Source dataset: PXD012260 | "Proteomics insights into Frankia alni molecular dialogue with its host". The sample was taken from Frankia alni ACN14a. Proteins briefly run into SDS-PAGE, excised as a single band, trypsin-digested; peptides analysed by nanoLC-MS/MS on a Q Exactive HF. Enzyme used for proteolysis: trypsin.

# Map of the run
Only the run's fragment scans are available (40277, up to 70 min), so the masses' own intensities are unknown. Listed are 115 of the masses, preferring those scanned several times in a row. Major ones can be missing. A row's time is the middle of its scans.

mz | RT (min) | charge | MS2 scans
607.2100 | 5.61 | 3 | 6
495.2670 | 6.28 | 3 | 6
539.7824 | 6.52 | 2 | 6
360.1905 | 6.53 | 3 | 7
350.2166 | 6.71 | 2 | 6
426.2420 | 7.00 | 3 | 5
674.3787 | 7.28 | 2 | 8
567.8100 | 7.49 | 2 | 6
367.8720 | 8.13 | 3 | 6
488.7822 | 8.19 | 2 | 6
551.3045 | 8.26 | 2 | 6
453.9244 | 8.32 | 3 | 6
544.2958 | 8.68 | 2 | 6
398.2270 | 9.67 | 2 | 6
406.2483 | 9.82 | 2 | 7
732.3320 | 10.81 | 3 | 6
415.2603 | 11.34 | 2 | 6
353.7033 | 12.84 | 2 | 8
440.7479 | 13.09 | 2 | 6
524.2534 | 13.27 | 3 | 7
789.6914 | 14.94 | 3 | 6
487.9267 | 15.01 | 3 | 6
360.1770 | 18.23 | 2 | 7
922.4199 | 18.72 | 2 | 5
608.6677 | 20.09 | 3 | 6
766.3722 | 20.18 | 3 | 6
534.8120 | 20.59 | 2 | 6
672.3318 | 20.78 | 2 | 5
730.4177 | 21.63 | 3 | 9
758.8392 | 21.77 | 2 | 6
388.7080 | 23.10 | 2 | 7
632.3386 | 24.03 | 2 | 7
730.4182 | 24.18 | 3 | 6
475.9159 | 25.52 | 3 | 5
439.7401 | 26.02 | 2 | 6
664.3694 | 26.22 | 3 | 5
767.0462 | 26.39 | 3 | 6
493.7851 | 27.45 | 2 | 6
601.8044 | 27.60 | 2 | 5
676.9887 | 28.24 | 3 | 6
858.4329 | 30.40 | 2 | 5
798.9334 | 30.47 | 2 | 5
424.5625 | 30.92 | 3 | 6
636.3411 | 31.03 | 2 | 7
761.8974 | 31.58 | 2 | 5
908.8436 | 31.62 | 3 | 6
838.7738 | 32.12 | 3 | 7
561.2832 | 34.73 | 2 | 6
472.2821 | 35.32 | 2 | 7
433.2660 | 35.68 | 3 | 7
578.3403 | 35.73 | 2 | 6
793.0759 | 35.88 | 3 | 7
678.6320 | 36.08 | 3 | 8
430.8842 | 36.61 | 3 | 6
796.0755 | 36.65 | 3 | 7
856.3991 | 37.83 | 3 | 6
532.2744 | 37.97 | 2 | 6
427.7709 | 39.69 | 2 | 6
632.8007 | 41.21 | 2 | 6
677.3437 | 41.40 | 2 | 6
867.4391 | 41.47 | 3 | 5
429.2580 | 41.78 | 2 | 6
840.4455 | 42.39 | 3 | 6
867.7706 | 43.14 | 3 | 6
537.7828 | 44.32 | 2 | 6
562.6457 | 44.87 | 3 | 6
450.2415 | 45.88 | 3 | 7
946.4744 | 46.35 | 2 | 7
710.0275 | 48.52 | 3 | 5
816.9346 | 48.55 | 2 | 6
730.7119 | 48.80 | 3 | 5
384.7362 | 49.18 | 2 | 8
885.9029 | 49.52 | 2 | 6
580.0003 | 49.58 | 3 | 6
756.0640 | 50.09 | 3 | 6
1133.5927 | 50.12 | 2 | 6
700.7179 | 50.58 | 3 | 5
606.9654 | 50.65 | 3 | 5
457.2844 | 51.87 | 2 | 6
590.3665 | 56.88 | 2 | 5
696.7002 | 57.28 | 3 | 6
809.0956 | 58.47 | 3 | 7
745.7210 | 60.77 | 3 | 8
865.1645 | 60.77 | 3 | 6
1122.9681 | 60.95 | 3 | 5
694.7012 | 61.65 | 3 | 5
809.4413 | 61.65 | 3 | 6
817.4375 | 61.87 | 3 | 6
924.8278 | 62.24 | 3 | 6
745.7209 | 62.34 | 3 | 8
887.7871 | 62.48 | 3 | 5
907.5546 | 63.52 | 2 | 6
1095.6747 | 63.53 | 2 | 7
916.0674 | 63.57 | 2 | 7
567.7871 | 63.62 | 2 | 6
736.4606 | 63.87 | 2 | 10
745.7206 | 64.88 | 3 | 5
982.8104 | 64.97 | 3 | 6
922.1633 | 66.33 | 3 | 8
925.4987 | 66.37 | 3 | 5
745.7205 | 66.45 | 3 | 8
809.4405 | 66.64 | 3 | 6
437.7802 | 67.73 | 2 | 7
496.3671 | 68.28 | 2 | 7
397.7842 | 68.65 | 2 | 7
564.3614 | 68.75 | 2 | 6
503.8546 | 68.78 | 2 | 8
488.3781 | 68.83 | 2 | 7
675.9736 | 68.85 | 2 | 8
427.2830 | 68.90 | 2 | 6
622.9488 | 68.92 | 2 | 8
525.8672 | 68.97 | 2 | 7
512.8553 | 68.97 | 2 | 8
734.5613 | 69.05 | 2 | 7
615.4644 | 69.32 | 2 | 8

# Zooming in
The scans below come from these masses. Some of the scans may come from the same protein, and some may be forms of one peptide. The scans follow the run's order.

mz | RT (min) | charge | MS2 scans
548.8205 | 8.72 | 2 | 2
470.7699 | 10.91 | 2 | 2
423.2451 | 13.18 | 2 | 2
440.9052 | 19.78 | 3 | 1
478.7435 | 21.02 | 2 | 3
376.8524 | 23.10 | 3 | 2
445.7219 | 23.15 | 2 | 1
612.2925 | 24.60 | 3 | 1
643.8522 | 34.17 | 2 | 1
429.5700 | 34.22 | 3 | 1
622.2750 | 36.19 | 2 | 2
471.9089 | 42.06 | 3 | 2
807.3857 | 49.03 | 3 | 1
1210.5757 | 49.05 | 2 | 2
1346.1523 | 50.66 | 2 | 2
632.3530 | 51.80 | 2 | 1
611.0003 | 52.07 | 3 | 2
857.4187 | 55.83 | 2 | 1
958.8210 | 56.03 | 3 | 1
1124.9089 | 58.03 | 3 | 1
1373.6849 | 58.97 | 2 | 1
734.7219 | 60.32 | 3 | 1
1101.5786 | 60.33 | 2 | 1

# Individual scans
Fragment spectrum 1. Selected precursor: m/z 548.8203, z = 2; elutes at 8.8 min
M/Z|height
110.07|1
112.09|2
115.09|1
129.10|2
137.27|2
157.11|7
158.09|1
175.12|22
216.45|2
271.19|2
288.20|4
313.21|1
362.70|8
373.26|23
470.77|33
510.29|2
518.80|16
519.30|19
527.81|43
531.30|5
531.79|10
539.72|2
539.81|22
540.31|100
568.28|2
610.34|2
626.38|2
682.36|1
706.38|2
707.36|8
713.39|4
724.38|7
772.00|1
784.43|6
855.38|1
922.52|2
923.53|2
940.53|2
Potential peptides: {"RRAPAGDVVR": "99%"}
Protein: CHAD domain-containing protein (FRAAL0601, Q0RT28)
Peak identities:
- 175.12: y1
- 373.26: y3
- 713.39: y7
- 784.43: y8
- 940.53: y9
- 470.77: y9^2+
- 313.21: b2
- 724.38: b7
- 362.70: b7^2+
- 922.52: b9
- 157.11: y1-18
- 158.09: y1-17
- 706.38: b7-18
- 707.36: b7-17
- 539.81: p-18^2+
- 540.31: p-17^2+
- 112.09: imm R-17

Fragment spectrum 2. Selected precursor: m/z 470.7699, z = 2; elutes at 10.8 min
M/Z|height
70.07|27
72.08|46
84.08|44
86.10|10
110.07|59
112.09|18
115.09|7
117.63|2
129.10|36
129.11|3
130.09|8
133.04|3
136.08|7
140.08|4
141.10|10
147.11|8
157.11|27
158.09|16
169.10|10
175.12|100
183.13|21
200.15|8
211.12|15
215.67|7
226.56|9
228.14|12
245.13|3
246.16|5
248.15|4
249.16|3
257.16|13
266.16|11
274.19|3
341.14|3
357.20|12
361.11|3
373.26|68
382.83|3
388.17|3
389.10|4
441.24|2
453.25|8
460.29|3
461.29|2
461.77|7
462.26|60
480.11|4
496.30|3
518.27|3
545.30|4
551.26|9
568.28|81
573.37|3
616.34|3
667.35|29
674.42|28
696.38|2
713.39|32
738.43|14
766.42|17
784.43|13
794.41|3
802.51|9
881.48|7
Against scan 1, the neutral mass is about 156.10 Da lighter. Shared peaks include that scan's y1, y3, y7 and y8. Moved by the same mass: that scan's b7 to 568.28 (b6 here), b9 to 766.42 (b8 here).
Potential peptides: {"RAPAGDVVR": "99%"}
Protein: CHAD domain-containing protein (FRAAL0601, Q0RT28)
Peak identities:
- 175.12: y1
- 274.19: y2
- 373.26: y3
- 545.30: y5
- 616.34: y6
- 713.39: y7
- 357.20: y7^2+
- 784.43: y8
- 228.14: b2
- 453.25: b5
- 568.28: b6
- 667.35: b7
- 766.42: b8
- 157.11: y1-18
- 158.09: y1-17
- 257.16: y2-17
- 696.38: y7-17
- 211.12: b2-17
- 551.26: b6-17
- 129.11: a1
- 200.15: a2
- 738.43: a8
- 462.26: p-17^2+
- 141.10: AP-28 internal
- 169.10: AP internal
- 341.14: PAGD internal
- 70.07: imm P
- 72.08: imm V
- 112.09: imm R-17

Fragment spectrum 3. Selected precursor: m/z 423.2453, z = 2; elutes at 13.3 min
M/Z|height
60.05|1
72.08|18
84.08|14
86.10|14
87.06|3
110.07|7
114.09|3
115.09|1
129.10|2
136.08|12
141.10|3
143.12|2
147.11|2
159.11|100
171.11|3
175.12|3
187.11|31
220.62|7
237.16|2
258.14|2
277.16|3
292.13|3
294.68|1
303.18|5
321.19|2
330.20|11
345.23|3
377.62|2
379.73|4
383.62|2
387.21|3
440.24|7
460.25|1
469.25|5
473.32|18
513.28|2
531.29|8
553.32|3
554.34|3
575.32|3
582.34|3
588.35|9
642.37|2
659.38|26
Potential peptides: {"SVADGLRK": "99%"}
Protein: Leu/Ile/Val/Thr-binding protein putative signal peptide (FRAAL1482, Q0RQN5)
Peak identities:
- 147.11: y1
- 473.32: y4
- 237.16: y4^2+
- 588.35: y5
- 294.68: y5^2+
- 659.38: y6
- 330.20: y6^2+
- 379.73: y7^2+
- 187.11: b2
- 258.14: b3
- 129.10: y1-18
- 321.19: y6-18^2+
- 60.05: a1
- 159.11: a2
- 143.12: VA-28 internal
- 171.11: VA internal
- 72.08: imm V
- 84.08: imm K-17
- 86.10: imm L/I

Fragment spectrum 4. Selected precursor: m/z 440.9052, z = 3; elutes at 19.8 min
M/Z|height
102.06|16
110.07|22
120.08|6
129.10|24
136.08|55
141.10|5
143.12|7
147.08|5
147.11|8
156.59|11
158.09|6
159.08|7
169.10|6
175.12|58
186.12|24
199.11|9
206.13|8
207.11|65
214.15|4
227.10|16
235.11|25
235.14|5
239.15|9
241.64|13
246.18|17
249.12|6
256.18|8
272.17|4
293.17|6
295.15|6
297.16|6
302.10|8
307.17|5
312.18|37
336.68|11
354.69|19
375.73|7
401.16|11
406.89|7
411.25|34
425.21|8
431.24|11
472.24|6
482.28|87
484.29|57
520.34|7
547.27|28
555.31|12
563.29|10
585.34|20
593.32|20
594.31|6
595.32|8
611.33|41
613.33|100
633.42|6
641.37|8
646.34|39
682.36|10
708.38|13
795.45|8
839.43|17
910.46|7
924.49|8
Potential peptides: {"VRLDEPEAVHR": "99%"}
Protein: CHAD domain-containing protein (FRAAL0601, Q0RT28)
Peak identities:
- 175.12: y1
- 312.18: y2
- 156.59: y2^2+
- 411.25: y3
- 206.13: y3^2+
- 482.28: y4
- 241.64: y4^2+
- 611.33: y5
- 708.38: y6
- 354.69: y6^2+
- 256.18: b2
- 484.29: b4
- 613.33: b5
- 307.17: b5^2+
- 839.43: b7
- 910.46: b8
- 158.09: y1-17
- 295.15: y2-17
- 593.32: y5-18
- 297.16: y5-18^2+
- 239.15: b2-17
- 595.32: b5-18
- 585.34: a5
- 199.11: EP-28 internal
- 227.10: EP internal
- 102.06: imm E
- 110.07: imm H

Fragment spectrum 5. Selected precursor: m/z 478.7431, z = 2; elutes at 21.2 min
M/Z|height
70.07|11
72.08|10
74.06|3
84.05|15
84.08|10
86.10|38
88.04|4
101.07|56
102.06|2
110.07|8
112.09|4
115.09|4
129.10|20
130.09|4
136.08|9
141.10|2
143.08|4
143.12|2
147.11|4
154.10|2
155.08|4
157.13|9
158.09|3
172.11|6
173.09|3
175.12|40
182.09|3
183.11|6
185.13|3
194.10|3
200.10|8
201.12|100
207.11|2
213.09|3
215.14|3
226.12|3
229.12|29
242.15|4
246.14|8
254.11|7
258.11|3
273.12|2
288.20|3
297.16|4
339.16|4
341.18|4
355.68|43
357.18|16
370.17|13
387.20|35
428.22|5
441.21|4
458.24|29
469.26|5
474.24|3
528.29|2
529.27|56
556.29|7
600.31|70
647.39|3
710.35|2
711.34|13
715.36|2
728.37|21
Potential peptides: {"DLQAAAPDR": "99%"}
Protein: Leu/Ile/Val/Thr-binding protein putative signal peptide (FRAAL1482, Q0RQN5)
Peak identities:
- 175.12: y1
- 387.20: y3
- 458.24: y4
- 529.27: y5
- 600.31: y6
- 728.37: y7
- 229.12: b2
- 357.18: b3
- 428.22: b4
- 158.09: y1-17
- 273.12: y2-17
- 370.17: y3-17
- 441.21: y4-17
- 710.35: y7-18
- 711.34: y7-17
- 355.68: y7-18^2+
- 339.16: b3-18
- 88.04: a1
- 201.12: a2
- 115.09: AA-28 internal
- 143.08: AA internal
- 172.11: QA-28 internal
- 200.10: QA internal
- 213.09: PD internal
- 242.15: LQ internal
- 70.07: imm P
- 84.05: imm Q-17
- 86.10: imm L/I
- 101.07: imm Q
- 112.09: imm R-17

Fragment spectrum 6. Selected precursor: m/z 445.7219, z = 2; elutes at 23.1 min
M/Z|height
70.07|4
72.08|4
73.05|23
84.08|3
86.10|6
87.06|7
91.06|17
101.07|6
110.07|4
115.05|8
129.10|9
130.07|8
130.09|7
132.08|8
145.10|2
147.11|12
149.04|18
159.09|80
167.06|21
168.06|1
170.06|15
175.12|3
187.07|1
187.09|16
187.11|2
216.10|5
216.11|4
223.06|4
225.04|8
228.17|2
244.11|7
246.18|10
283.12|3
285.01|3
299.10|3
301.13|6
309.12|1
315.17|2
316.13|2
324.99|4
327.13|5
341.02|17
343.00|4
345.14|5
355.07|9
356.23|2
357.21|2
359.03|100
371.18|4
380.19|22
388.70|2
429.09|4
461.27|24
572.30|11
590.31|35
Potential peptides: {"GGWESQVK": "99%"}
Protein: Leu/Ile/Val/Thr-binding protein putative signal peptide (FRAAL1482, Q0RQN5)
Peak identities:
- 147.11: y1
- 246.18: y2
- 461.27: y4
- 590.31: y5
- 388.70: y6^2+
- 115.05: b2
- 301.13: b3
- 129.10: y1-18
- 130.09: y1-17
- 228.17: y2-18
- 356.23: y3-18
- 357.21: y3-17
- 572.30: y5-18
- 380.19: y6-17^2+
- 283.12: b3-18
- 87.06: a2
- 315.17: SQV internal
- 327.13: ESQ-18 internal
- 345.14: ESQ internal
- 72.08: imm V
- 84.08: imm K-17
- 101.07: imm Q
- 159.09: imm W

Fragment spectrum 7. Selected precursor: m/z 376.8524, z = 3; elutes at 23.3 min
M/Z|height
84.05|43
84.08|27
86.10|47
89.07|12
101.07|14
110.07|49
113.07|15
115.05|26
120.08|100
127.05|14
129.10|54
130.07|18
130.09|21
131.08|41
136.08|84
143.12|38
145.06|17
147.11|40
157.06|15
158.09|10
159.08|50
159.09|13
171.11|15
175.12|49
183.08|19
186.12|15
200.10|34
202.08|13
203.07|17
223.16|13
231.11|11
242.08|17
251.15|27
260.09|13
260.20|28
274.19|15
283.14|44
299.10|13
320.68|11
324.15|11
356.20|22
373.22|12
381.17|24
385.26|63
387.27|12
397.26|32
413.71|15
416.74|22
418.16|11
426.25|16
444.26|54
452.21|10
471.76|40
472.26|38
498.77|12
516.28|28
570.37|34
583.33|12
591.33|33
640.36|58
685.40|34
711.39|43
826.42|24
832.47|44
Potential peptides: {"TGGSDAGWHLK": "99%"}
Protein: CHAD domain-containing protein (FRAAL0601, Q0RT28)
Peak identities:
- 147.11: y1
- 260.20: y2
- 397.26: y3
- 583.33: y4
- 640.36: y5
- 320.68: y5^2+
- 711.39: y6
- 356.20: y6^2+
- 826.42: y7
- 413.71: y7^2+
- 159.08: b2
- 418.16: b5
- 129.10: y1-18
- 130.09: y1-17
- 131.08: a2
- 202.08: GGS internal
- 242.08: GSD-18 internal
- 260.09: GSD internal
- 381.17: GWH internal
- 452.21: AGWH internal
- 84.08: imm K-17
- 86.10: imm L/I
- 110.07: imm H
- 159.09: imm W
Likely co-fragmented peptide: VAQFDGKPLR, charge 3, m/z 377.55; its peaks: b2 171.11, y1 175.12, y3 385.26, y5 570.37, y6 685.40, y7 832.47

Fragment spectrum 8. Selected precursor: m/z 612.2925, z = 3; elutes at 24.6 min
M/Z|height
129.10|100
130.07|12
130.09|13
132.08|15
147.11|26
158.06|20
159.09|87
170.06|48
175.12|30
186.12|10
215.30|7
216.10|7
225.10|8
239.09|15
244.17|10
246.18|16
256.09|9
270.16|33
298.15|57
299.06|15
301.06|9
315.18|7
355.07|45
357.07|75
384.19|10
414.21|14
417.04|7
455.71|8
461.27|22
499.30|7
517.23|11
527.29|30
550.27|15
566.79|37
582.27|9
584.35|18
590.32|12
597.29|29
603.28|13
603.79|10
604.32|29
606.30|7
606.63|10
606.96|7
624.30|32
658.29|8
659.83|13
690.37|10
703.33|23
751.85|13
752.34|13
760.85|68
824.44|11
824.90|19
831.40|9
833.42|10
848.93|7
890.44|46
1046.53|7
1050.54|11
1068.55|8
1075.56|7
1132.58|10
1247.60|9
Relative to scan 6, this peptide measures about 944.43 Da heavier. Recurring here: that scan's y1, y2, y4 and y5.
Potential peptides: {"WKDSAN(+0.98)GGKGGWESQVK": "99%"}
Protein: Leu/Ile/Val/Thr-binding protein putative signal peptide (FRAAL1482, Q0RQN5)
Peak identities:
- 147.11: y1
- 246.18: y2
- 461.27: y4
- 590.32: y5
- 833.42: y7
- 890.44: y8
- 1075.56: y10
- 1132.58: y11
- 566.79: y11^2+
- 1247.60: y12
- 624.30: y12^2+
- 659.83: y13^2+
- 703.33: y14^2+
- 760.85: y15^2+
- 824.90: y16^2+
- 550.27: y16^3+
- 315.18: b2
- 129.10: y1-18
- 130.09: y1-17
- 751.85: y15-18^2+
- 752.34: y15-17^2+
- 298.15: b2-17
- 186.12: GK internal
- 216.10: SQ internal
- 159.09: imm W

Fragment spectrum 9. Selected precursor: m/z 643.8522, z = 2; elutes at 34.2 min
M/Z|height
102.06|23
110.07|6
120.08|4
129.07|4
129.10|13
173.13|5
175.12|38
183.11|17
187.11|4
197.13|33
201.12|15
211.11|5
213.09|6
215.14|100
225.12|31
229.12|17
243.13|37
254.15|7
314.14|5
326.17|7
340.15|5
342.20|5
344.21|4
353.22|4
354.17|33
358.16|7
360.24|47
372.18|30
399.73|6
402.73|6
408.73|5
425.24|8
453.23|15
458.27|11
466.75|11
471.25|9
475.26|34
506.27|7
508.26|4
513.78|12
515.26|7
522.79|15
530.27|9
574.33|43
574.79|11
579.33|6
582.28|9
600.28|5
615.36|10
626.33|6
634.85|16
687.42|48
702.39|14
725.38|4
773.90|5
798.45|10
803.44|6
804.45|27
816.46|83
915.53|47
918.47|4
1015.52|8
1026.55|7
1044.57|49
Potential peptides: {"EIEVELVDGKR": "99%"}
Protein: CHAD domain-containing protein (FRAAL0601, Q0RT28)
Peak identities:
- 175.12: y1
- 360.24: y3
- 475.26: y4
- 574.33: y5
- 687.42: y6
- 344.21: y6^2+
- 816.46: y7
- 408.73: y7^2+
- 915.53: y8
- 458.27: y8^2+
- 1044.57: y9
- 522.79: y9^2+
- 579.33: y10^2+
- 243.13: b2
- 372.18: b3
- 471.25: b4
- 798.45: y7-18
- 399.73: y7-18^2+
- 1026.55: y9-18
- 513.78: y9-18^2+
- 225.12: b2-18
- 354.17: b3-18
- 453.23: b4-18
- 582.28: b5-18
- 102.06: a1
- 215.14: a2
- 634.85: p-18^2+
- 201.12: EV-28 internal
- 211.11: EV-18 internal
- 229.12: EV internal
- 340.15: EVE-18 internal
- 342.20: IEV internal
- 358.16: EVE internal

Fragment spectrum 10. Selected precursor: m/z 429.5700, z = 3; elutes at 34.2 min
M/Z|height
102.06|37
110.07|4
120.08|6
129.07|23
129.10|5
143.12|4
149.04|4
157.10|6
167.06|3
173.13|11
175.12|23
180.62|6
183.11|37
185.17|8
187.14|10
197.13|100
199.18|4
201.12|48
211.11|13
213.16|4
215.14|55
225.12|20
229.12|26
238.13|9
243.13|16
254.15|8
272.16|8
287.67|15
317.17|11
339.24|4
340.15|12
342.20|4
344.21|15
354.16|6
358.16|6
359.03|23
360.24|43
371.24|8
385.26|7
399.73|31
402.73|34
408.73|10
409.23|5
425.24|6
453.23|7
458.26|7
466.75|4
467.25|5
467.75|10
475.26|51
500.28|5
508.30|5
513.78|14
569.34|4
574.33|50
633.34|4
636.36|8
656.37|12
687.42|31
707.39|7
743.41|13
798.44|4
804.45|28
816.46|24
Same neutral mass as scan 9, in a different charge state and at about the same time. The peaks in common include that scan's y1, y3, y4, y5, y6, y6^2+, y7 and y7^2+.
Potential peptides: {"EIEVELVDGKR": "99%"}
Protein: CHAD domain-containing protein (FRAAL0601, Q0RT28)
Peak identities:
- 175.12: y1
- 360.24: y3
- 180.62: y3^2+
- 475.26: y4
- 238.13: y4^2+
- 574.33: y5
- 287.67: y5^2+
- 687.42: y6
- 344.21: y6^2+
- 816.46: y7
- 408.73: y7^2+
- 243.13: b2
- 798.44: y7-18
- 399.73: y7-18^2+
- 513.78: y9-18^2+
- 225.12: b2-18
- 453.23: b4-18
- 102.06: a1
- 215.14: a2
- 185.17: LV-28 internal
- 211.11: EV-18 internal
- 213.16: LV internal
- 229.12: EV internal
- 340.15: EVE-18 internal
- 342.20: IEV internal
- 358.16: EVE internal
Likely co-fragmented peptide: LSGVDLPR, charge 2, m/z 428.75; its peaks: b2 201.12, y3 385.26, y4 500.28, y6 656.37, y7 743.41

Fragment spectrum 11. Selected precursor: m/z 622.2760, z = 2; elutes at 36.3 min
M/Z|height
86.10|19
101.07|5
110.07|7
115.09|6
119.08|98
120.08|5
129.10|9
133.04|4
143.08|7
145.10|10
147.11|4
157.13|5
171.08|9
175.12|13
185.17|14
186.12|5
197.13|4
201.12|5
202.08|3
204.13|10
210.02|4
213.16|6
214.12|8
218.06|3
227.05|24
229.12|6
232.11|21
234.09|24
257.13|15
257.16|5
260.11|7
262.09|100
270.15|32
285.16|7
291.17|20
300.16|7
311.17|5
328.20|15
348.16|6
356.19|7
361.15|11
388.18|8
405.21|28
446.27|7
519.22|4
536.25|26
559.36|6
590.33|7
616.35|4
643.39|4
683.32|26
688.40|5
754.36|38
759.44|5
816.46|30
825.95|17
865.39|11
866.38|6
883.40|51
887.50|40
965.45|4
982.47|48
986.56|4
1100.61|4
Potential peptides: {"TC(+57.02)VEAFMNSGK": "99%"}
Protein: Leu/Ile/Val/Thr-binding protein putative signal peptide (FRAAL1482, Q0RQN5)
Peak identities:
- 147.11: y1
- 204.13: y2
- 291.17: y3
- 405.21: y4
- 536.25: y5
- 683.32: y6
- 754.36: y7
- 883.40: y8
- 982.47: y9
- 262.09: b2
- 361.15: b3
- 129.10: y1-18
- 186.12: y2-18
- 388.18: y4-17
- 519.22: y5-17
- 865.39: y8-18
- 866.38: y8-17
- 965.45: y9-17
- 234.09: a2
- 201.12: VE-28 internal
- 202.08: NS internal
- 229.12: VE internal
- 232.11: C(+57.02)V-28 internal
- 260.11: C(+57.02)V internal
- 300.16: VEA internal
- 348.16: EAF internal
- 120.08: imm F
- 133.04: imm C(cam)

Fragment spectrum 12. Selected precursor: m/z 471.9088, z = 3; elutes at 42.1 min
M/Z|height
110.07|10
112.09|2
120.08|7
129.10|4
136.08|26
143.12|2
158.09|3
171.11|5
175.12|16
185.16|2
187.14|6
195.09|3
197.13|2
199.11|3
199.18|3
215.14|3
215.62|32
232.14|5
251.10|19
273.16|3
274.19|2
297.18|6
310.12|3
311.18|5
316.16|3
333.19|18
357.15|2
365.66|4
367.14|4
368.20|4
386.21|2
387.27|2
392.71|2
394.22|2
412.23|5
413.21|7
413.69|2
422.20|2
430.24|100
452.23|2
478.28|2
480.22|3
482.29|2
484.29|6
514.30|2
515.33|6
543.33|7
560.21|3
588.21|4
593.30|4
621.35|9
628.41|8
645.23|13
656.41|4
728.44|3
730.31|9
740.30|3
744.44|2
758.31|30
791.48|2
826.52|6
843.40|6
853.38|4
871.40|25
Potential peptides: {"DYDGHGLLIPTGR": "99%"}
Protein: Leu/Ile/Val/Thr-binding protein putative signal peptide (FRAAL1482, Q0RQN5)
Peak identities:
- 175.12: y1
- 232.14: y2
- 333.19: y3
- 430.24: y4
- 215.62: y4^2+
- 543.33: y5
- 656.41: y6
- 826.52: y8
- 482.29: y9^2+
- 588.21: b5
- 645.23: b6
- 758.31: b7
- 871.40: b8
- 158.09: y1-17
- 316.16: y3-17
- 412.23: y4-18
- 413.21: y4-17
- 740.30: b7-18
- 853.38: b8-18
- 251.10: a2
- 560.21: a5
- 730.31: a7
- 843.40: a8
- 143.12: GL-28 internal
- 171.11: GL internal
- 195.09: GH internal
- 199.11: PT internal
- 310.12: DGH internal
- 367.14: DGHG internal
- 110.07: imm H
- 112.09: imm R-17
- 136.08: imm Y
Likely co-fragmented peptide: VRLDHYLQLVR, charge 3, m/z 471.28; its peaks: y2 274.19, y3 387.27, b4 484.29, y4 515.33, b5 621.35, y5 628.41, y6 791.48

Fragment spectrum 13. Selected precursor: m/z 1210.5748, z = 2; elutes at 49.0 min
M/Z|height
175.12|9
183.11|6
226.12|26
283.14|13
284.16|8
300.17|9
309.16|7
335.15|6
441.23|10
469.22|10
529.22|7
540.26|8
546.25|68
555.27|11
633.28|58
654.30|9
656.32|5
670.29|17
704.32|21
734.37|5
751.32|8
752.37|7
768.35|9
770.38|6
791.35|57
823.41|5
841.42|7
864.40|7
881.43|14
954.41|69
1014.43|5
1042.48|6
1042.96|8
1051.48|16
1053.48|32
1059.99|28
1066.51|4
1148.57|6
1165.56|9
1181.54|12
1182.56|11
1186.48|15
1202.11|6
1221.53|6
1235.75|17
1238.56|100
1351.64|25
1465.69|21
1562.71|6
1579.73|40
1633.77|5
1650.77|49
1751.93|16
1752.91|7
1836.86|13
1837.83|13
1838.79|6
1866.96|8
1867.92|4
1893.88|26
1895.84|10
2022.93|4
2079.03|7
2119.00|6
Potential peptides: {"VTTPQGWANNIGQVYSASPNC(+57.02)R": "99%"}
Protein: Leu/Ile/Val/Thr-binding protein putative signal peptide (FRAAL1482, Q0RQN5)
Peak identities:
- 175.12: y1
- 335.15: y2
- 546.25: y4
- 633.28: y5
- 704.32: y6
- 791.35: y7
- 954.41: y8
- 1053.48: y9
- 1181.54: y10
- 1238.56: y11
- 1351.64: y12
- 1465.69: y13
- 1579.73: y14
- 1650.77: y15
- 1836.86: y16
- 1893.88: y17
- 1059.99: y19^2+
- 770.38: b7
- 841.42: b8
- 529.22: y4-17
- 1221.53: y11-17
- 1562.71: y14-17
- 183.11: b2-18
- 284.16: b3-18
- 752.37: b7-18
- 823.41: b8-18
- 1165.56: b11-17
- 226.12: PQ internal
- 283.14: PQG internal
- 469.22: PQGW internal
- 540.26: PQGWA internal
- 654.30: PQGWAN internal

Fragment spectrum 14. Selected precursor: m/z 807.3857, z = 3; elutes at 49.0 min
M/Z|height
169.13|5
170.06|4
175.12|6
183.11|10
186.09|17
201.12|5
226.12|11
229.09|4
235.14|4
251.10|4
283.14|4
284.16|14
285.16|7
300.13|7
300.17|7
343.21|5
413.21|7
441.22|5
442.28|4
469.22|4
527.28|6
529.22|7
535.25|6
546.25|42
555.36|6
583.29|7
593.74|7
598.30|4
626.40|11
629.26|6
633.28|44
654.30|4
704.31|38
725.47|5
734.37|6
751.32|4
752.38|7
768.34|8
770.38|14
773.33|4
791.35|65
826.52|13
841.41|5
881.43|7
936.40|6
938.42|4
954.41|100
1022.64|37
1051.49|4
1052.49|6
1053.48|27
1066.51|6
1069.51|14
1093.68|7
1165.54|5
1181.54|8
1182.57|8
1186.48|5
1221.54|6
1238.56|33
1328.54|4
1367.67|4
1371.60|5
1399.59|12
The same neutral mass as scan 13, at another charge and at about the same time. The peaks in common include scan 13's y4, y5, y6, y7, y8, y9, y10 and y11.
Potential peptides: {"VTTPQGWANNIGQVYSASPNC(+57.02)R": "99%"}
Protein: Leu/Ile/Val/Thr-binding protein putative signal peptide (FRAAL1482, Q0RQN5)
Peak identities:
- 175.12: y1
- 546.25: y4
- 633.28: y5
- 704.31: y6
- 791.35: y7
- 954.41: y8
- 1053.48: y9
- 1181.54: y10
- 1238.56: y11
- 201.12: b2
- 527.28: b5
- 770.38: b7
- 841.41: b8
- 1069.51: b10
- 1367.67: b13
- 529.22: y4-17
- 773.33: y7-18
- 936.40: y8-18
- 1221.54: y11-17
- 183.11: b2-18
- 284.16: b3-18
- 752.38: b7-18
- 1051.49: b10-18
- 186.09: QG internal
- 226.12: PQ internal
- 229.09: NN internal
- 251.10: YS internal
- 283.14: PQG internal
- 285.16: NIG internal
- 300.13: ANN internal
- 413.21: ANNI internal
- 469.22: PQGW internal
- 654.30: PQGWAN internal

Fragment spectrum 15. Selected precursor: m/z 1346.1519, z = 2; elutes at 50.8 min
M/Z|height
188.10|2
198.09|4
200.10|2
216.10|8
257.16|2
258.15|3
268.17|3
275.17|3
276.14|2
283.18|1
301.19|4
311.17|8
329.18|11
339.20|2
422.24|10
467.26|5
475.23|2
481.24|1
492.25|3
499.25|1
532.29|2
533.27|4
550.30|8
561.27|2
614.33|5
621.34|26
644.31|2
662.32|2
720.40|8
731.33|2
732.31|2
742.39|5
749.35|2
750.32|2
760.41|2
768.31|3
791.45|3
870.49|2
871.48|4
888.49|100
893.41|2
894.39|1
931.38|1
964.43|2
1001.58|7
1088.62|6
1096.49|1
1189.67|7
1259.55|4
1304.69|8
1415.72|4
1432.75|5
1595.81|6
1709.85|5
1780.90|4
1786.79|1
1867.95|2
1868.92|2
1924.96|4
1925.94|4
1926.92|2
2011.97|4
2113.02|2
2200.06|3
Potential peptides: {"NTIYSTSGSANYQDTSIPAVAQFQK": "99%"}
Protein: Leu/Ile/Val/Thr-binding protein putative signal peptide (FRAAL1482, Q0RQN5)
Peak identities:
- 275.17: y2
- 422.24: y3
- 550.30: y4
- 621.34: y5
- 720.40: y6
- 791.45: y7
- 888.49: y8
- 1001.58: y9
- 1088.62: y10
- 1189.67: y11
- 1304.69: y12
- 1432.75: y13
- 1595.81: y14
- 1709.85: y15
- 1780.90: y16
- 1924.96: y18
- 2011.97: y19
- 2113.02: y20
- 2200.06: y21
- 216.10: b2
- 329.18: b3
- 492.25: b4
- 1096.49: b11
- 1259.55: b12
- 257.16: y2-18
- 258.15: y2-17
- 532.29: y4-18
- 533.27: y4-17
- 871.48: y8-17
- 1415.72: y13-17
- 198.09: b2-18
- 311.17: b3-18
- 561.27: b5-18
- 662.32: b6-18
- 749.35: b7-18
- 893.41: b9-18
- 894.39: b9-17
- 964.43: b10-18
- 1786.79: b17-17
- 188.10: a2
- 301.19: a3
- 200.10: AQ internal
- 268.17: PAV internal
- 276.14: QF internal
- 339.20: PAVA internal
- 467.26: PAVAQ internal
- 614.33: PAVAQF internal

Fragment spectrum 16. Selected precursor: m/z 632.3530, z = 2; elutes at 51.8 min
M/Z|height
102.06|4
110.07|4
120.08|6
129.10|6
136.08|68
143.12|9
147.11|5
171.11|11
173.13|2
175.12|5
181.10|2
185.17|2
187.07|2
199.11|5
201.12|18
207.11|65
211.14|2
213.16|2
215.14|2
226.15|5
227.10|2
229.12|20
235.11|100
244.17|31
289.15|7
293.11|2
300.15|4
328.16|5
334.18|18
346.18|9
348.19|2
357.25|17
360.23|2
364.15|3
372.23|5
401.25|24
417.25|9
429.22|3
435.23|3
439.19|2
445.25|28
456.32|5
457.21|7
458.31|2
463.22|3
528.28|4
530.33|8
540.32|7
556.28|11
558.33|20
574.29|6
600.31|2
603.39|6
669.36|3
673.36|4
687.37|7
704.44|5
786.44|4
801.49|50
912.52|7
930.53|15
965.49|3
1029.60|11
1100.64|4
Potential peptides: {"YAVEPTFVLPK": "99%"}
Protein: CHAD domain-containing protein (FRAAL0601, Q0RT28)
Peak identities:
- 147.11: y1
- 244.17: y2
- 357.25: y3
- 456.32: y4
- 603.39: y5
- 704.44: y6
- 801.49: y7
- 401.25: y7^2+
- 930.53: y8
- 1029.60: y9
- 1100.64: y10
- 235.11: b2
- 334.18: b3
- 463.22: b4
- 129.10: y1-18
- 226.15: y2-18
- 912.52: y8-18
- 207.11: a2
- 435.23: a4
- 143.12: AV-28 internal
- 171.11: AV internal
- 181.10: PT-18 internal
- 185.17: VL-28 internal
- 199.11: PT internal
- 201.12: VE-28 internal
- 211.14: LP internal
- 213.16: VL internal
- 227.10: EP internal
- 229.12: VE internal
- 300.15: AVE internal
- 328.16: PTF-18 internal
- 346.18: PTF internal
- 348.19: TFV internal
- 360.23: FVL internal
- 445.25: PTFV internal
- 558.33: PTFVL internal
- 102.06: imm E
- 120.08: imm F
- 136.08: imm Y

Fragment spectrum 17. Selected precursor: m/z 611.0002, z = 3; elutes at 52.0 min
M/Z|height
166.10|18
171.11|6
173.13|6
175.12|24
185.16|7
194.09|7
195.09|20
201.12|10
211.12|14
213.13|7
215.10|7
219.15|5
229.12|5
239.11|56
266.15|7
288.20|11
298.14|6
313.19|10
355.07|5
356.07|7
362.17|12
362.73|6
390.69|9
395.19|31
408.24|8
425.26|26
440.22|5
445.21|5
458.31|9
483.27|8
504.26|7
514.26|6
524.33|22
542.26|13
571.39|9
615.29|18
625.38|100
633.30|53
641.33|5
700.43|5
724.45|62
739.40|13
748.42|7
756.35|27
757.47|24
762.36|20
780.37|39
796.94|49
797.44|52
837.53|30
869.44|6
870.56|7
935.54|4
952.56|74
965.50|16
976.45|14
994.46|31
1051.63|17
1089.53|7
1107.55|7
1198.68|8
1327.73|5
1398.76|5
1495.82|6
Potential peptides: {"HTPPAEFVDLVTVHLR": "99%"}
Protein: CHAD domain-containing protein (FRAAL0601, Q0RT28)
Peak identities:
- 175.12: y1
- 288.20: y2
- 425.26: y3
- 213.13: y3^2+
- 524.33: y4
- 625.38: y5
- 313.19: y5^2+
- 724.45: y6
- 362.73: y6^2+
- 837.53: y7
- 952.56: y8
- 1051.63: y9
- 1327.73: y11
- 1398.76: y12
- 1495.82: y13
- 748.42: y13^2+
- 796.94: y14^2+
- 239.11: b2
- 504.26: b5
- 633.30: b6
- 780.37: b7
- 390.69: b7^2+
- 440.22: b8^2+
- 994.46: b9
- 1107.55: b10
- 408.24: y3-17
- 935.54: y8-17
- 615.29: b6-18
- 762.36: b7-18
- 976.45: b9-18
- 1089.53: b10-18
- 211.12: a2
- 173.13: VT-28 internal
- 201.12: VT internal
- 215.10: VD internal
- 229.12: DL internal
- 266.15: PPA internal
- 298.14: PAE internal
- 362.17: FVD internal
- 395.19: PPAE internal
- 445.21: PAEF internal
- 542.26: PPAEF internal
- 641.33: PPAEFV internal
- 797.44: y14^2+ isotope

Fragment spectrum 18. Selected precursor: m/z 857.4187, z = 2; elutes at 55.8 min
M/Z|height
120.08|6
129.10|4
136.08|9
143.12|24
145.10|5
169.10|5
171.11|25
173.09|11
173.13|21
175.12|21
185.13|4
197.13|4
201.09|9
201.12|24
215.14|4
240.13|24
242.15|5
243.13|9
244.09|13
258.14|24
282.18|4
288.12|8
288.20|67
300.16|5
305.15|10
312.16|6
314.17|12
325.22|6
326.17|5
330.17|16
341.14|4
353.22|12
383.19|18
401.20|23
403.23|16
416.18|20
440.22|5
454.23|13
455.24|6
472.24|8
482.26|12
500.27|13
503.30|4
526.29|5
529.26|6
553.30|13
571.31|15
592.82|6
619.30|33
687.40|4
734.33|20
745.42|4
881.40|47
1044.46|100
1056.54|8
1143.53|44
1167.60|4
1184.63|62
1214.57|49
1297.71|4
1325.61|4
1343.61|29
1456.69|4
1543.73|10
Potential peptides: {"AVSLEAVYFDTDDLR": "99%"}
Protein: CHAD domain-containing protein (FRAAL0601, Q0RT28)
Peak identities:
- 175.12: y1
- 288.20: y2
- 403.23: y3
- 619.30: y5
- 734.33: y6
- 881.40: y7
- 1044.46: y8
- 1143.53: y9
- 1214.57: y10
- 1343.61: y11
- 1456.69: y12
- 1543.73: y13
- 171.11: b2
- 258.14: b3
- 500.27: b5
- 571.31: b6
- 1325.61: y11-18
- 240.13: b3-18
- 353.22: b4-18
- 482.26: b5-18
- 553.30: b6-18
- 143.12: a2
- 173.09: EA-28 internal
- 173.13: SL-28 internal
- 201.09: EA internal
- 201.12: SL internal
- 215.14: LE-28 internal
- 243.13: LE internal
- 300.16: EAV internal
- 312.16: SLE-18 internal
- 314.17: LEA internal
- 330.17: SLE internal
- 401.20: SLEA internal
- 120.08: imm F
- 136.08: imm Y

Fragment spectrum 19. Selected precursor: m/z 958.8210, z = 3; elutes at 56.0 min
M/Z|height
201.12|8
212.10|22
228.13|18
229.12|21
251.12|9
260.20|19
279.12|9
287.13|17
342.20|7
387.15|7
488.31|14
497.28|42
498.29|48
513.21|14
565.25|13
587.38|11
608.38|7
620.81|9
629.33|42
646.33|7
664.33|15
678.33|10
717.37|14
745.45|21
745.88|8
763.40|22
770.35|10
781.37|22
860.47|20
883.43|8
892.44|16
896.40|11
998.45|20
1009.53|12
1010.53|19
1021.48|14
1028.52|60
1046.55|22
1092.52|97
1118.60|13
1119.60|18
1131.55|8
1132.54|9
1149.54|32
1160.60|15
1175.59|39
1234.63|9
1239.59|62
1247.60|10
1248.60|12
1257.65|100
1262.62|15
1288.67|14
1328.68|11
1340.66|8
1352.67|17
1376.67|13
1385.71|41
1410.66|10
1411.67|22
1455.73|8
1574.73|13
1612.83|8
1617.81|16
Potential peptides: {"KEGYSVVEEQINLGAPNWDSAVLDLK": "99%"}
Protein: Leu/Ile/Val/Thr-binding protein putative signal peptide (FRAAL1482, Q0RQN5)
Peak identities:
- 260.20: y2
- 488.31: y4
- 587.38: y5
- 745.45: y7
- 860.47: y8
- 1046.55: y9
- 1160.60: y10
- 1257.65: y11
- 629.33: y11^2+
- 1328.68: y12
- 1385.71: y13
- 1612.83: y15
- 664.33: b6
- 763.40: b7
- 892.44: b8
- 1021.48: b9
- 1149.54: b10
- 1262.62: b11
- 1376.67: b12
- 1617.81: b15
- 1234.63: a11
- 342.20: LDL internal
- 387.15: EEQ internal
- 513.21: PNWD internal

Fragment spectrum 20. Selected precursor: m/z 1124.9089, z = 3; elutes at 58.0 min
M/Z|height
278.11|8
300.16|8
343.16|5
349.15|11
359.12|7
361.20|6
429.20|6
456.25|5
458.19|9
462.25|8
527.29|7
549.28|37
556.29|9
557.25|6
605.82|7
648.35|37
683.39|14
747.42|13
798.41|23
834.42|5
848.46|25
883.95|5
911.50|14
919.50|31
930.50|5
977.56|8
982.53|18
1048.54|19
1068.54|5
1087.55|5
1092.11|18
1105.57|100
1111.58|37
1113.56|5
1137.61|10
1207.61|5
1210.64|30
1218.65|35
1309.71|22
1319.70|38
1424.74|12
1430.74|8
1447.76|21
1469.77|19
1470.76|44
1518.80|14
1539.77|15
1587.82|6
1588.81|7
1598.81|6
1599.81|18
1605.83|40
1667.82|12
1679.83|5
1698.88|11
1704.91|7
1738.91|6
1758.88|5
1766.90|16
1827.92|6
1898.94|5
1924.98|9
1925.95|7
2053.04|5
Potential peptides: {"LRDAAGVDLAEVVDDQVSAQTLGEATVVSTWR as its M+1 isotope": "99%"}
Protein: CHAD domain-containing protein (FRAAL0601, Q0RT28)
Peak identities:
- 361.20: y2
- 462.25: y3
- 549.28: y4
- 648.35: y5
- 747.42: y6
- 848.46: y7
- 919.50: y8
- 1048.54: y9
- 1105.57: y10
- 1218.65: y11
- 1319.70: y12
- 1447.76: y13
- 1518.80: y14
- 1605.83: y15
- 527.29: b5
- 683.39: b7
- 798.41: b8
- 911.50: b9
- 982.53: b10
- 1111.58: b11
- 556.29: b11^2+
- 1210.64: b12
- 605.82: b12^2+
- 1309.71: b13
- 1424.74: b14
- 1539.77: b15
- 1667.82: b16
- 834.42: b16^2+
- 1766.90: b17
- 883.95: b17^2+
- 1924.98: b19
- 1087.55: y10-18
- 1430.74: y13-17
- 1587.82: y15-18
- 1588.81: y15-17
- 1068.54: b21-18^2+
- 1738.91: a17
- 300.16: DLA internal
- 359.12: DDQ internal
- 429.20: DLAE internal
- 458.19: VDDQ internal

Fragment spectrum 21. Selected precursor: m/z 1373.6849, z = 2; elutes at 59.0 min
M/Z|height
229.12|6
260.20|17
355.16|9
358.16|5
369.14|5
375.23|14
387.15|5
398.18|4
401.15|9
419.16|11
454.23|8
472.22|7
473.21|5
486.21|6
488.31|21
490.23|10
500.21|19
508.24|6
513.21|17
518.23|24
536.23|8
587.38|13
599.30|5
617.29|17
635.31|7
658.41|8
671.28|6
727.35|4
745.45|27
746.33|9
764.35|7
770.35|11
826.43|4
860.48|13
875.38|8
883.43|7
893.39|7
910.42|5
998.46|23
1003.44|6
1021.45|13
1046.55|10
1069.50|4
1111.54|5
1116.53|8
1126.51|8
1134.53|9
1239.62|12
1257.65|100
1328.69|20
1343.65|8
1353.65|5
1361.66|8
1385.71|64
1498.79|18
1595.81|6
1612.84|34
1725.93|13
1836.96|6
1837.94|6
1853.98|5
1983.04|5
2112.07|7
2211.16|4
Relative to scan 19, the neutral mass is about 128.09 Da lighter. Recurring here: scan 19's y5, y7, y8, y9, y11, y12, y13 and y15. Moved by the same mass: scan 19's b6 to 536.23 (b5 here), b7 to 635.31 (b6 here), b8 to 764.35 (b7 here), b9 to 893.39 (b8 here), b10 to 1021.45 (b9 here).
Potential peptides: {"EGYSVVEEQINLGAPNWDSAVLDLK": "99%"}
Protein: Leu/Ile/Val/Thr-binding protein putative signal peptide (FRAAL1482, Q0RQN5)
Peak identities:
- 260.20: y2
- 375.23: y3
- 488.31: y4
- 587.38: y5
- 658.41: y6
- 745.45: y7
- 860.48: y8
- 1046.55: y9
- 1257.65: y11
- 1328.69: y12
- 1385.71: y13
- 1498.79: y14
- 1612.84: y15
- 1725.93: y16
- 1853.98: y17
- 1983.04: y18
- 2112.07: y19
- 536.23: b5
- 635.31: b6
- 764.35: b7
- 893.39: b8
- 1021.45: b9
- 1134.53: b10
- 1361.66: b12
- 1595.81: y15-17
- 1836.96: y17-17
- 419.16: b4-18
- 518.23: b5-18
- 617.29: b6-18
- 746.33: b7-18
- 875.38: b8-18
- 1003.44: b9-18
- 1116.53: b10-18
- 1343.65: b12-18
- 508.24: a5
- 229.12: VE internal
- 358.16: VEE internal
- 369.14: EEQ-18 internal
- 387.15: EEQ internal
- 398.18: PNW internal
- 513.21: PNWD internal
- 671.28: PNWDSA internal

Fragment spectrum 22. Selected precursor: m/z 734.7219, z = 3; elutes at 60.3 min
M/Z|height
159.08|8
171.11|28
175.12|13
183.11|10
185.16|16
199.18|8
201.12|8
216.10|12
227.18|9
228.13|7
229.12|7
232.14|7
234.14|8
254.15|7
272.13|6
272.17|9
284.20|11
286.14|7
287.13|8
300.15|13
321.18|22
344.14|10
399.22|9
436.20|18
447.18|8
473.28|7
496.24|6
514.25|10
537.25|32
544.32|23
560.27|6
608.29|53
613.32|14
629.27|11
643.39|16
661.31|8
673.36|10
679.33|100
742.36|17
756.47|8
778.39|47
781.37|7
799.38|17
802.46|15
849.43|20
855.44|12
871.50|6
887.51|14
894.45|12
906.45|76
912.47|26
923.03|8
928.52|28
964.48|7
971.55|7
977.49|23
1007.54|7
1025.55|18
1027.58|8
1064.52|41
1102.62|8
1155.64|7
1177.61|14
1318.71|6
Potential peptides: {"GLLDDVGELLLSAGAVAATDSSK": "99%"}
Protein: CHAD domain-containing protein (FRAAL0601, Q0RT28)
Peak identities:
- 234.14: y2
- 321.18: y3
- 436.20: y4
- 537.25: y5
- 608.29: y6
- 679.33: y7
- 778.39: y8
- 849.43: y9
- 906.45: y10
- 977.49: y11
- 1064.52: y12
- 1177.61: y13
- 171.11: b2
- 284.20: b3
- 399.22: b4
- 514.25: b5
- 613.32: b6
- 799.38: b8
- 912.47: b9
- 1025.55: b10
- 661.31: y7-18
- 496.24: b5-18
- 781.37: b8-18
- 894.45: b9-18
- 1007.54: b10-18
- 159.08: SA internal
- 183.11: LS-18 internal
- 199.18: LL-28 internal
- 201.12: LS internal
- 216.10: SAG internal
- 227.18: LL internal
- 228.13: GAV internal
- 229.12: LD internal
- 272.13: DVG internal
- 286.14: VGE internal
- 287.13: SAGA internal
- 300.15: GEL internal
- 344.14: LDD internal

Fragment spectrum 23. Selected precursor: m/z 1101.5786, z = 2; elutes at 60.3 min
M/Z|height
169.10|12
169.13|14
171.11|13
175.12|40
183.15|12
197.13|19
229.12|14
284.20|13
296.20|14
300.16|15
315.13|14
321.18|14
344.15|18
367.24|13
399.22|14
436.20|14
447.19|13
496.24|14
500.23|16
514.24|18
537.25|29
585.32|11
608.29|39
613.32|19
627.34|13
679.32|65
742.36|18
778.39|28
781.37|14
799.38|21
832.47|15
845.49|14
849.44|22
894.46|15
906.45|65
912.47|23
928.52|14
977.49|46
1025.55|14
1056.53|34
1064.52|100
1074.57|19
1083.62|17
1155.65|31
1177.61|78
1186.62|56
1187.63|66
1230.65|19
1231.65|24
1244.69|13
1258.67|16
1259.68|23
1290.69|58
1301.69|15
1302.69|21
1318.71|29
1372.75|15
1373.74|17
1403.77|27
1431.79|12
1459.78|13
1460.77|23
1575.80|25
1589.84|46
The same neutral mass as scan 22, at another charge and at about the same time. Recurring here: that scan's y6, y7, y8, y9, y10, y11, y12 and y13.
Potential peptides: {"GLLDDVGELLLSAGAVAATDSSK": "99%"}
Protein: CHAD domain-containing protein (FRAAL0601, Q0RT28)
Peak identities:
- 321.18: y3
- 436.20: y4
- 537.25: y5
- 608.29: y6
- 679.32: y7
- 778.39: y8
- 849.44: y9
- 906.45: y10
- 977.49: y11
- 1064.52: y12
- 1177.61: y13
- 1290.69: y14
- 1403.77: y15
- 1589.84: y17
- 171.11: b2
- 284.20: b3
- 399.22: b4
- 613.32: b6
- 799.38: b8
- 912.47: b9
- 1025.55: b10
- 496.24: b5-18
- 781.37: b8-18
- 894.46: b9-18
- 585.32: a6
- 229.12: LD internal
- 300.16: GEL internal
- 344.15: LDD internal

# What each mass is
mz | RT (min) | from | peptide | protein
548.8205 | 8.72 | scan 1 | RRAPAGDVVR | CHAD domain-containing protein (Q0RT28)
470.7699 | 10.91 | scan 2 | RAPAGDVVR | CHAD domain-containing protein (Q0RT28)
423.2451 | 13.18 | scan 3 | SVADGLRK | Leu/Ile/Val/Thr-binding protein putative signal peptide (Q0RQN5)
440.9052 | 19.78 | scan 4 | VRLDEPEAVHR | CHAD domain-containing protein (Q0RT28)
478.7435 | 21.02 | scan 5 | DLQAAAPDR | Leu/Ile/Val/Thr-binding protein putative signal peptide (Q0RQN5)
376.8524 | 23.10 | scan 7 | TGGSDAGWHLK | CHAD domain-containing protein (Q0RT28)
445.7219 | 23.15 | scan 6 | GGWESQVK | Leu/Ile/Val/Thr-binding protein putative signal peptide (Q0RQN5)
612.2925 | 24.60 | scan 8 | WKDSAN(+0.98)GGKGGWESQVK | Leu/Ile/Val/Thr-binding protein putative signal peptide (Q0RQN5)
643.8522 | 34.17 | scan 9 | EIEVELVDGKR | CHAD domain-containing protein (Q0RT28)
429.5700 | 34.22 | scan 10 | EIEVELVDGKR | CHAD domain-containing protein (Q0RT28)
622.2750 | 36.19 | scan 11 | TC(+57.02)VEAFMNSGK | Leu/Ile/Val/Thr-binding protein putative signal peptide (Q0RQN5)
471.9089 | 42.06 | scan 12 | DYDGHGLLIPTGR | Leu/Ile/Val/Thr-binding protein putative signal peptide (Q0RQN5)
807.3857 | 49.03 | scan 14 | VTTPQGWANNIGQVYSASPNC(+57.02)R | Leu/Ile/Val/Thr-binding protein putative signal peptide (Q0RQN5)
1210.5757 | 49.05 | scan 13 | VTTPQGWANNIGQVYSASPNC(+57.02)R | Leu/Ile/Val/Thr-binding protein putative signal peptide (Q0RQN5)
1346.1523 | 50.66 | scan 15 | NTIYSTSGSANYQDTSIPAVAQFQK | Leu/Ile/Val/Thr-binding protein putative signal peptide (Q0RQN5)
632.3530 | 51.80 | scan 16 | YAVEPTFVLPK | CHAD domain-containing protein (Q0RT28)
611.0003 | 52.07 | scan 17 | HTPPAEFVDLVTVHLR | CHAD domain-containing protein (Q0RT28)
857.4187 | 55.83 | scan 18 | AVSLEAVYFDTDDLR | CHAD domain-containing protein (Q0RT28)
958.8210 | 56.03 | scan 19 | KEGYSVVEEQINLGAPNWDSAVLDLK | Leu/Ile/Val/Thr-binding protein putative signal peptide (Q0RQN5)
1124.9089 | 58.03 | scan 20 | LRDAAGVDLAEVVDDQVSAQTLGEATVVSTWR as its M+1 isotope | CHAD domain-containing protein (Q0RT28)
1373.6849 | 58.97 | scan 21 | EGYSVVEEQINLGAPNWDSAVLDLK | Leu/Ile/Val/Thr-binding protein putative signal peptide (Q0RQN5)
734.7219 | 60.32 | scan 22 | GLLDDVGELLLSAGAVAATDSSK | CHAD domain-containing protein (Q0RT28)
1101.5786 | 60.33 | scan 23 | GLLDDVGELLLSAGAVAATDSSK | CHAD domain-containing protein (Q0RT28)

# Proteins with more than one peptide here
- Scans 1, 2, 4, 7, 9, 10, 16, 17, 18, 20, 22 and 23: 10 peptides of CHAD domain-containing protein (FRAAL0601, Q0RT28). These scans cover residues 12-22, 37-51, 63-73, 103-118, 137-202, 228-237 and 254-264 of its 522 residues.
- Scans 3, 5, 6, 8, 11, 12, 13, 14, 15, 19 and 21: 10 peptides of Leu/Ile/Val/Thr-binding protein putative signal peptide (FRAAL1482, Q0RQN5). These scans cover residues 219-251, 285-340, 372-395 and 416-432 of its 449 residues.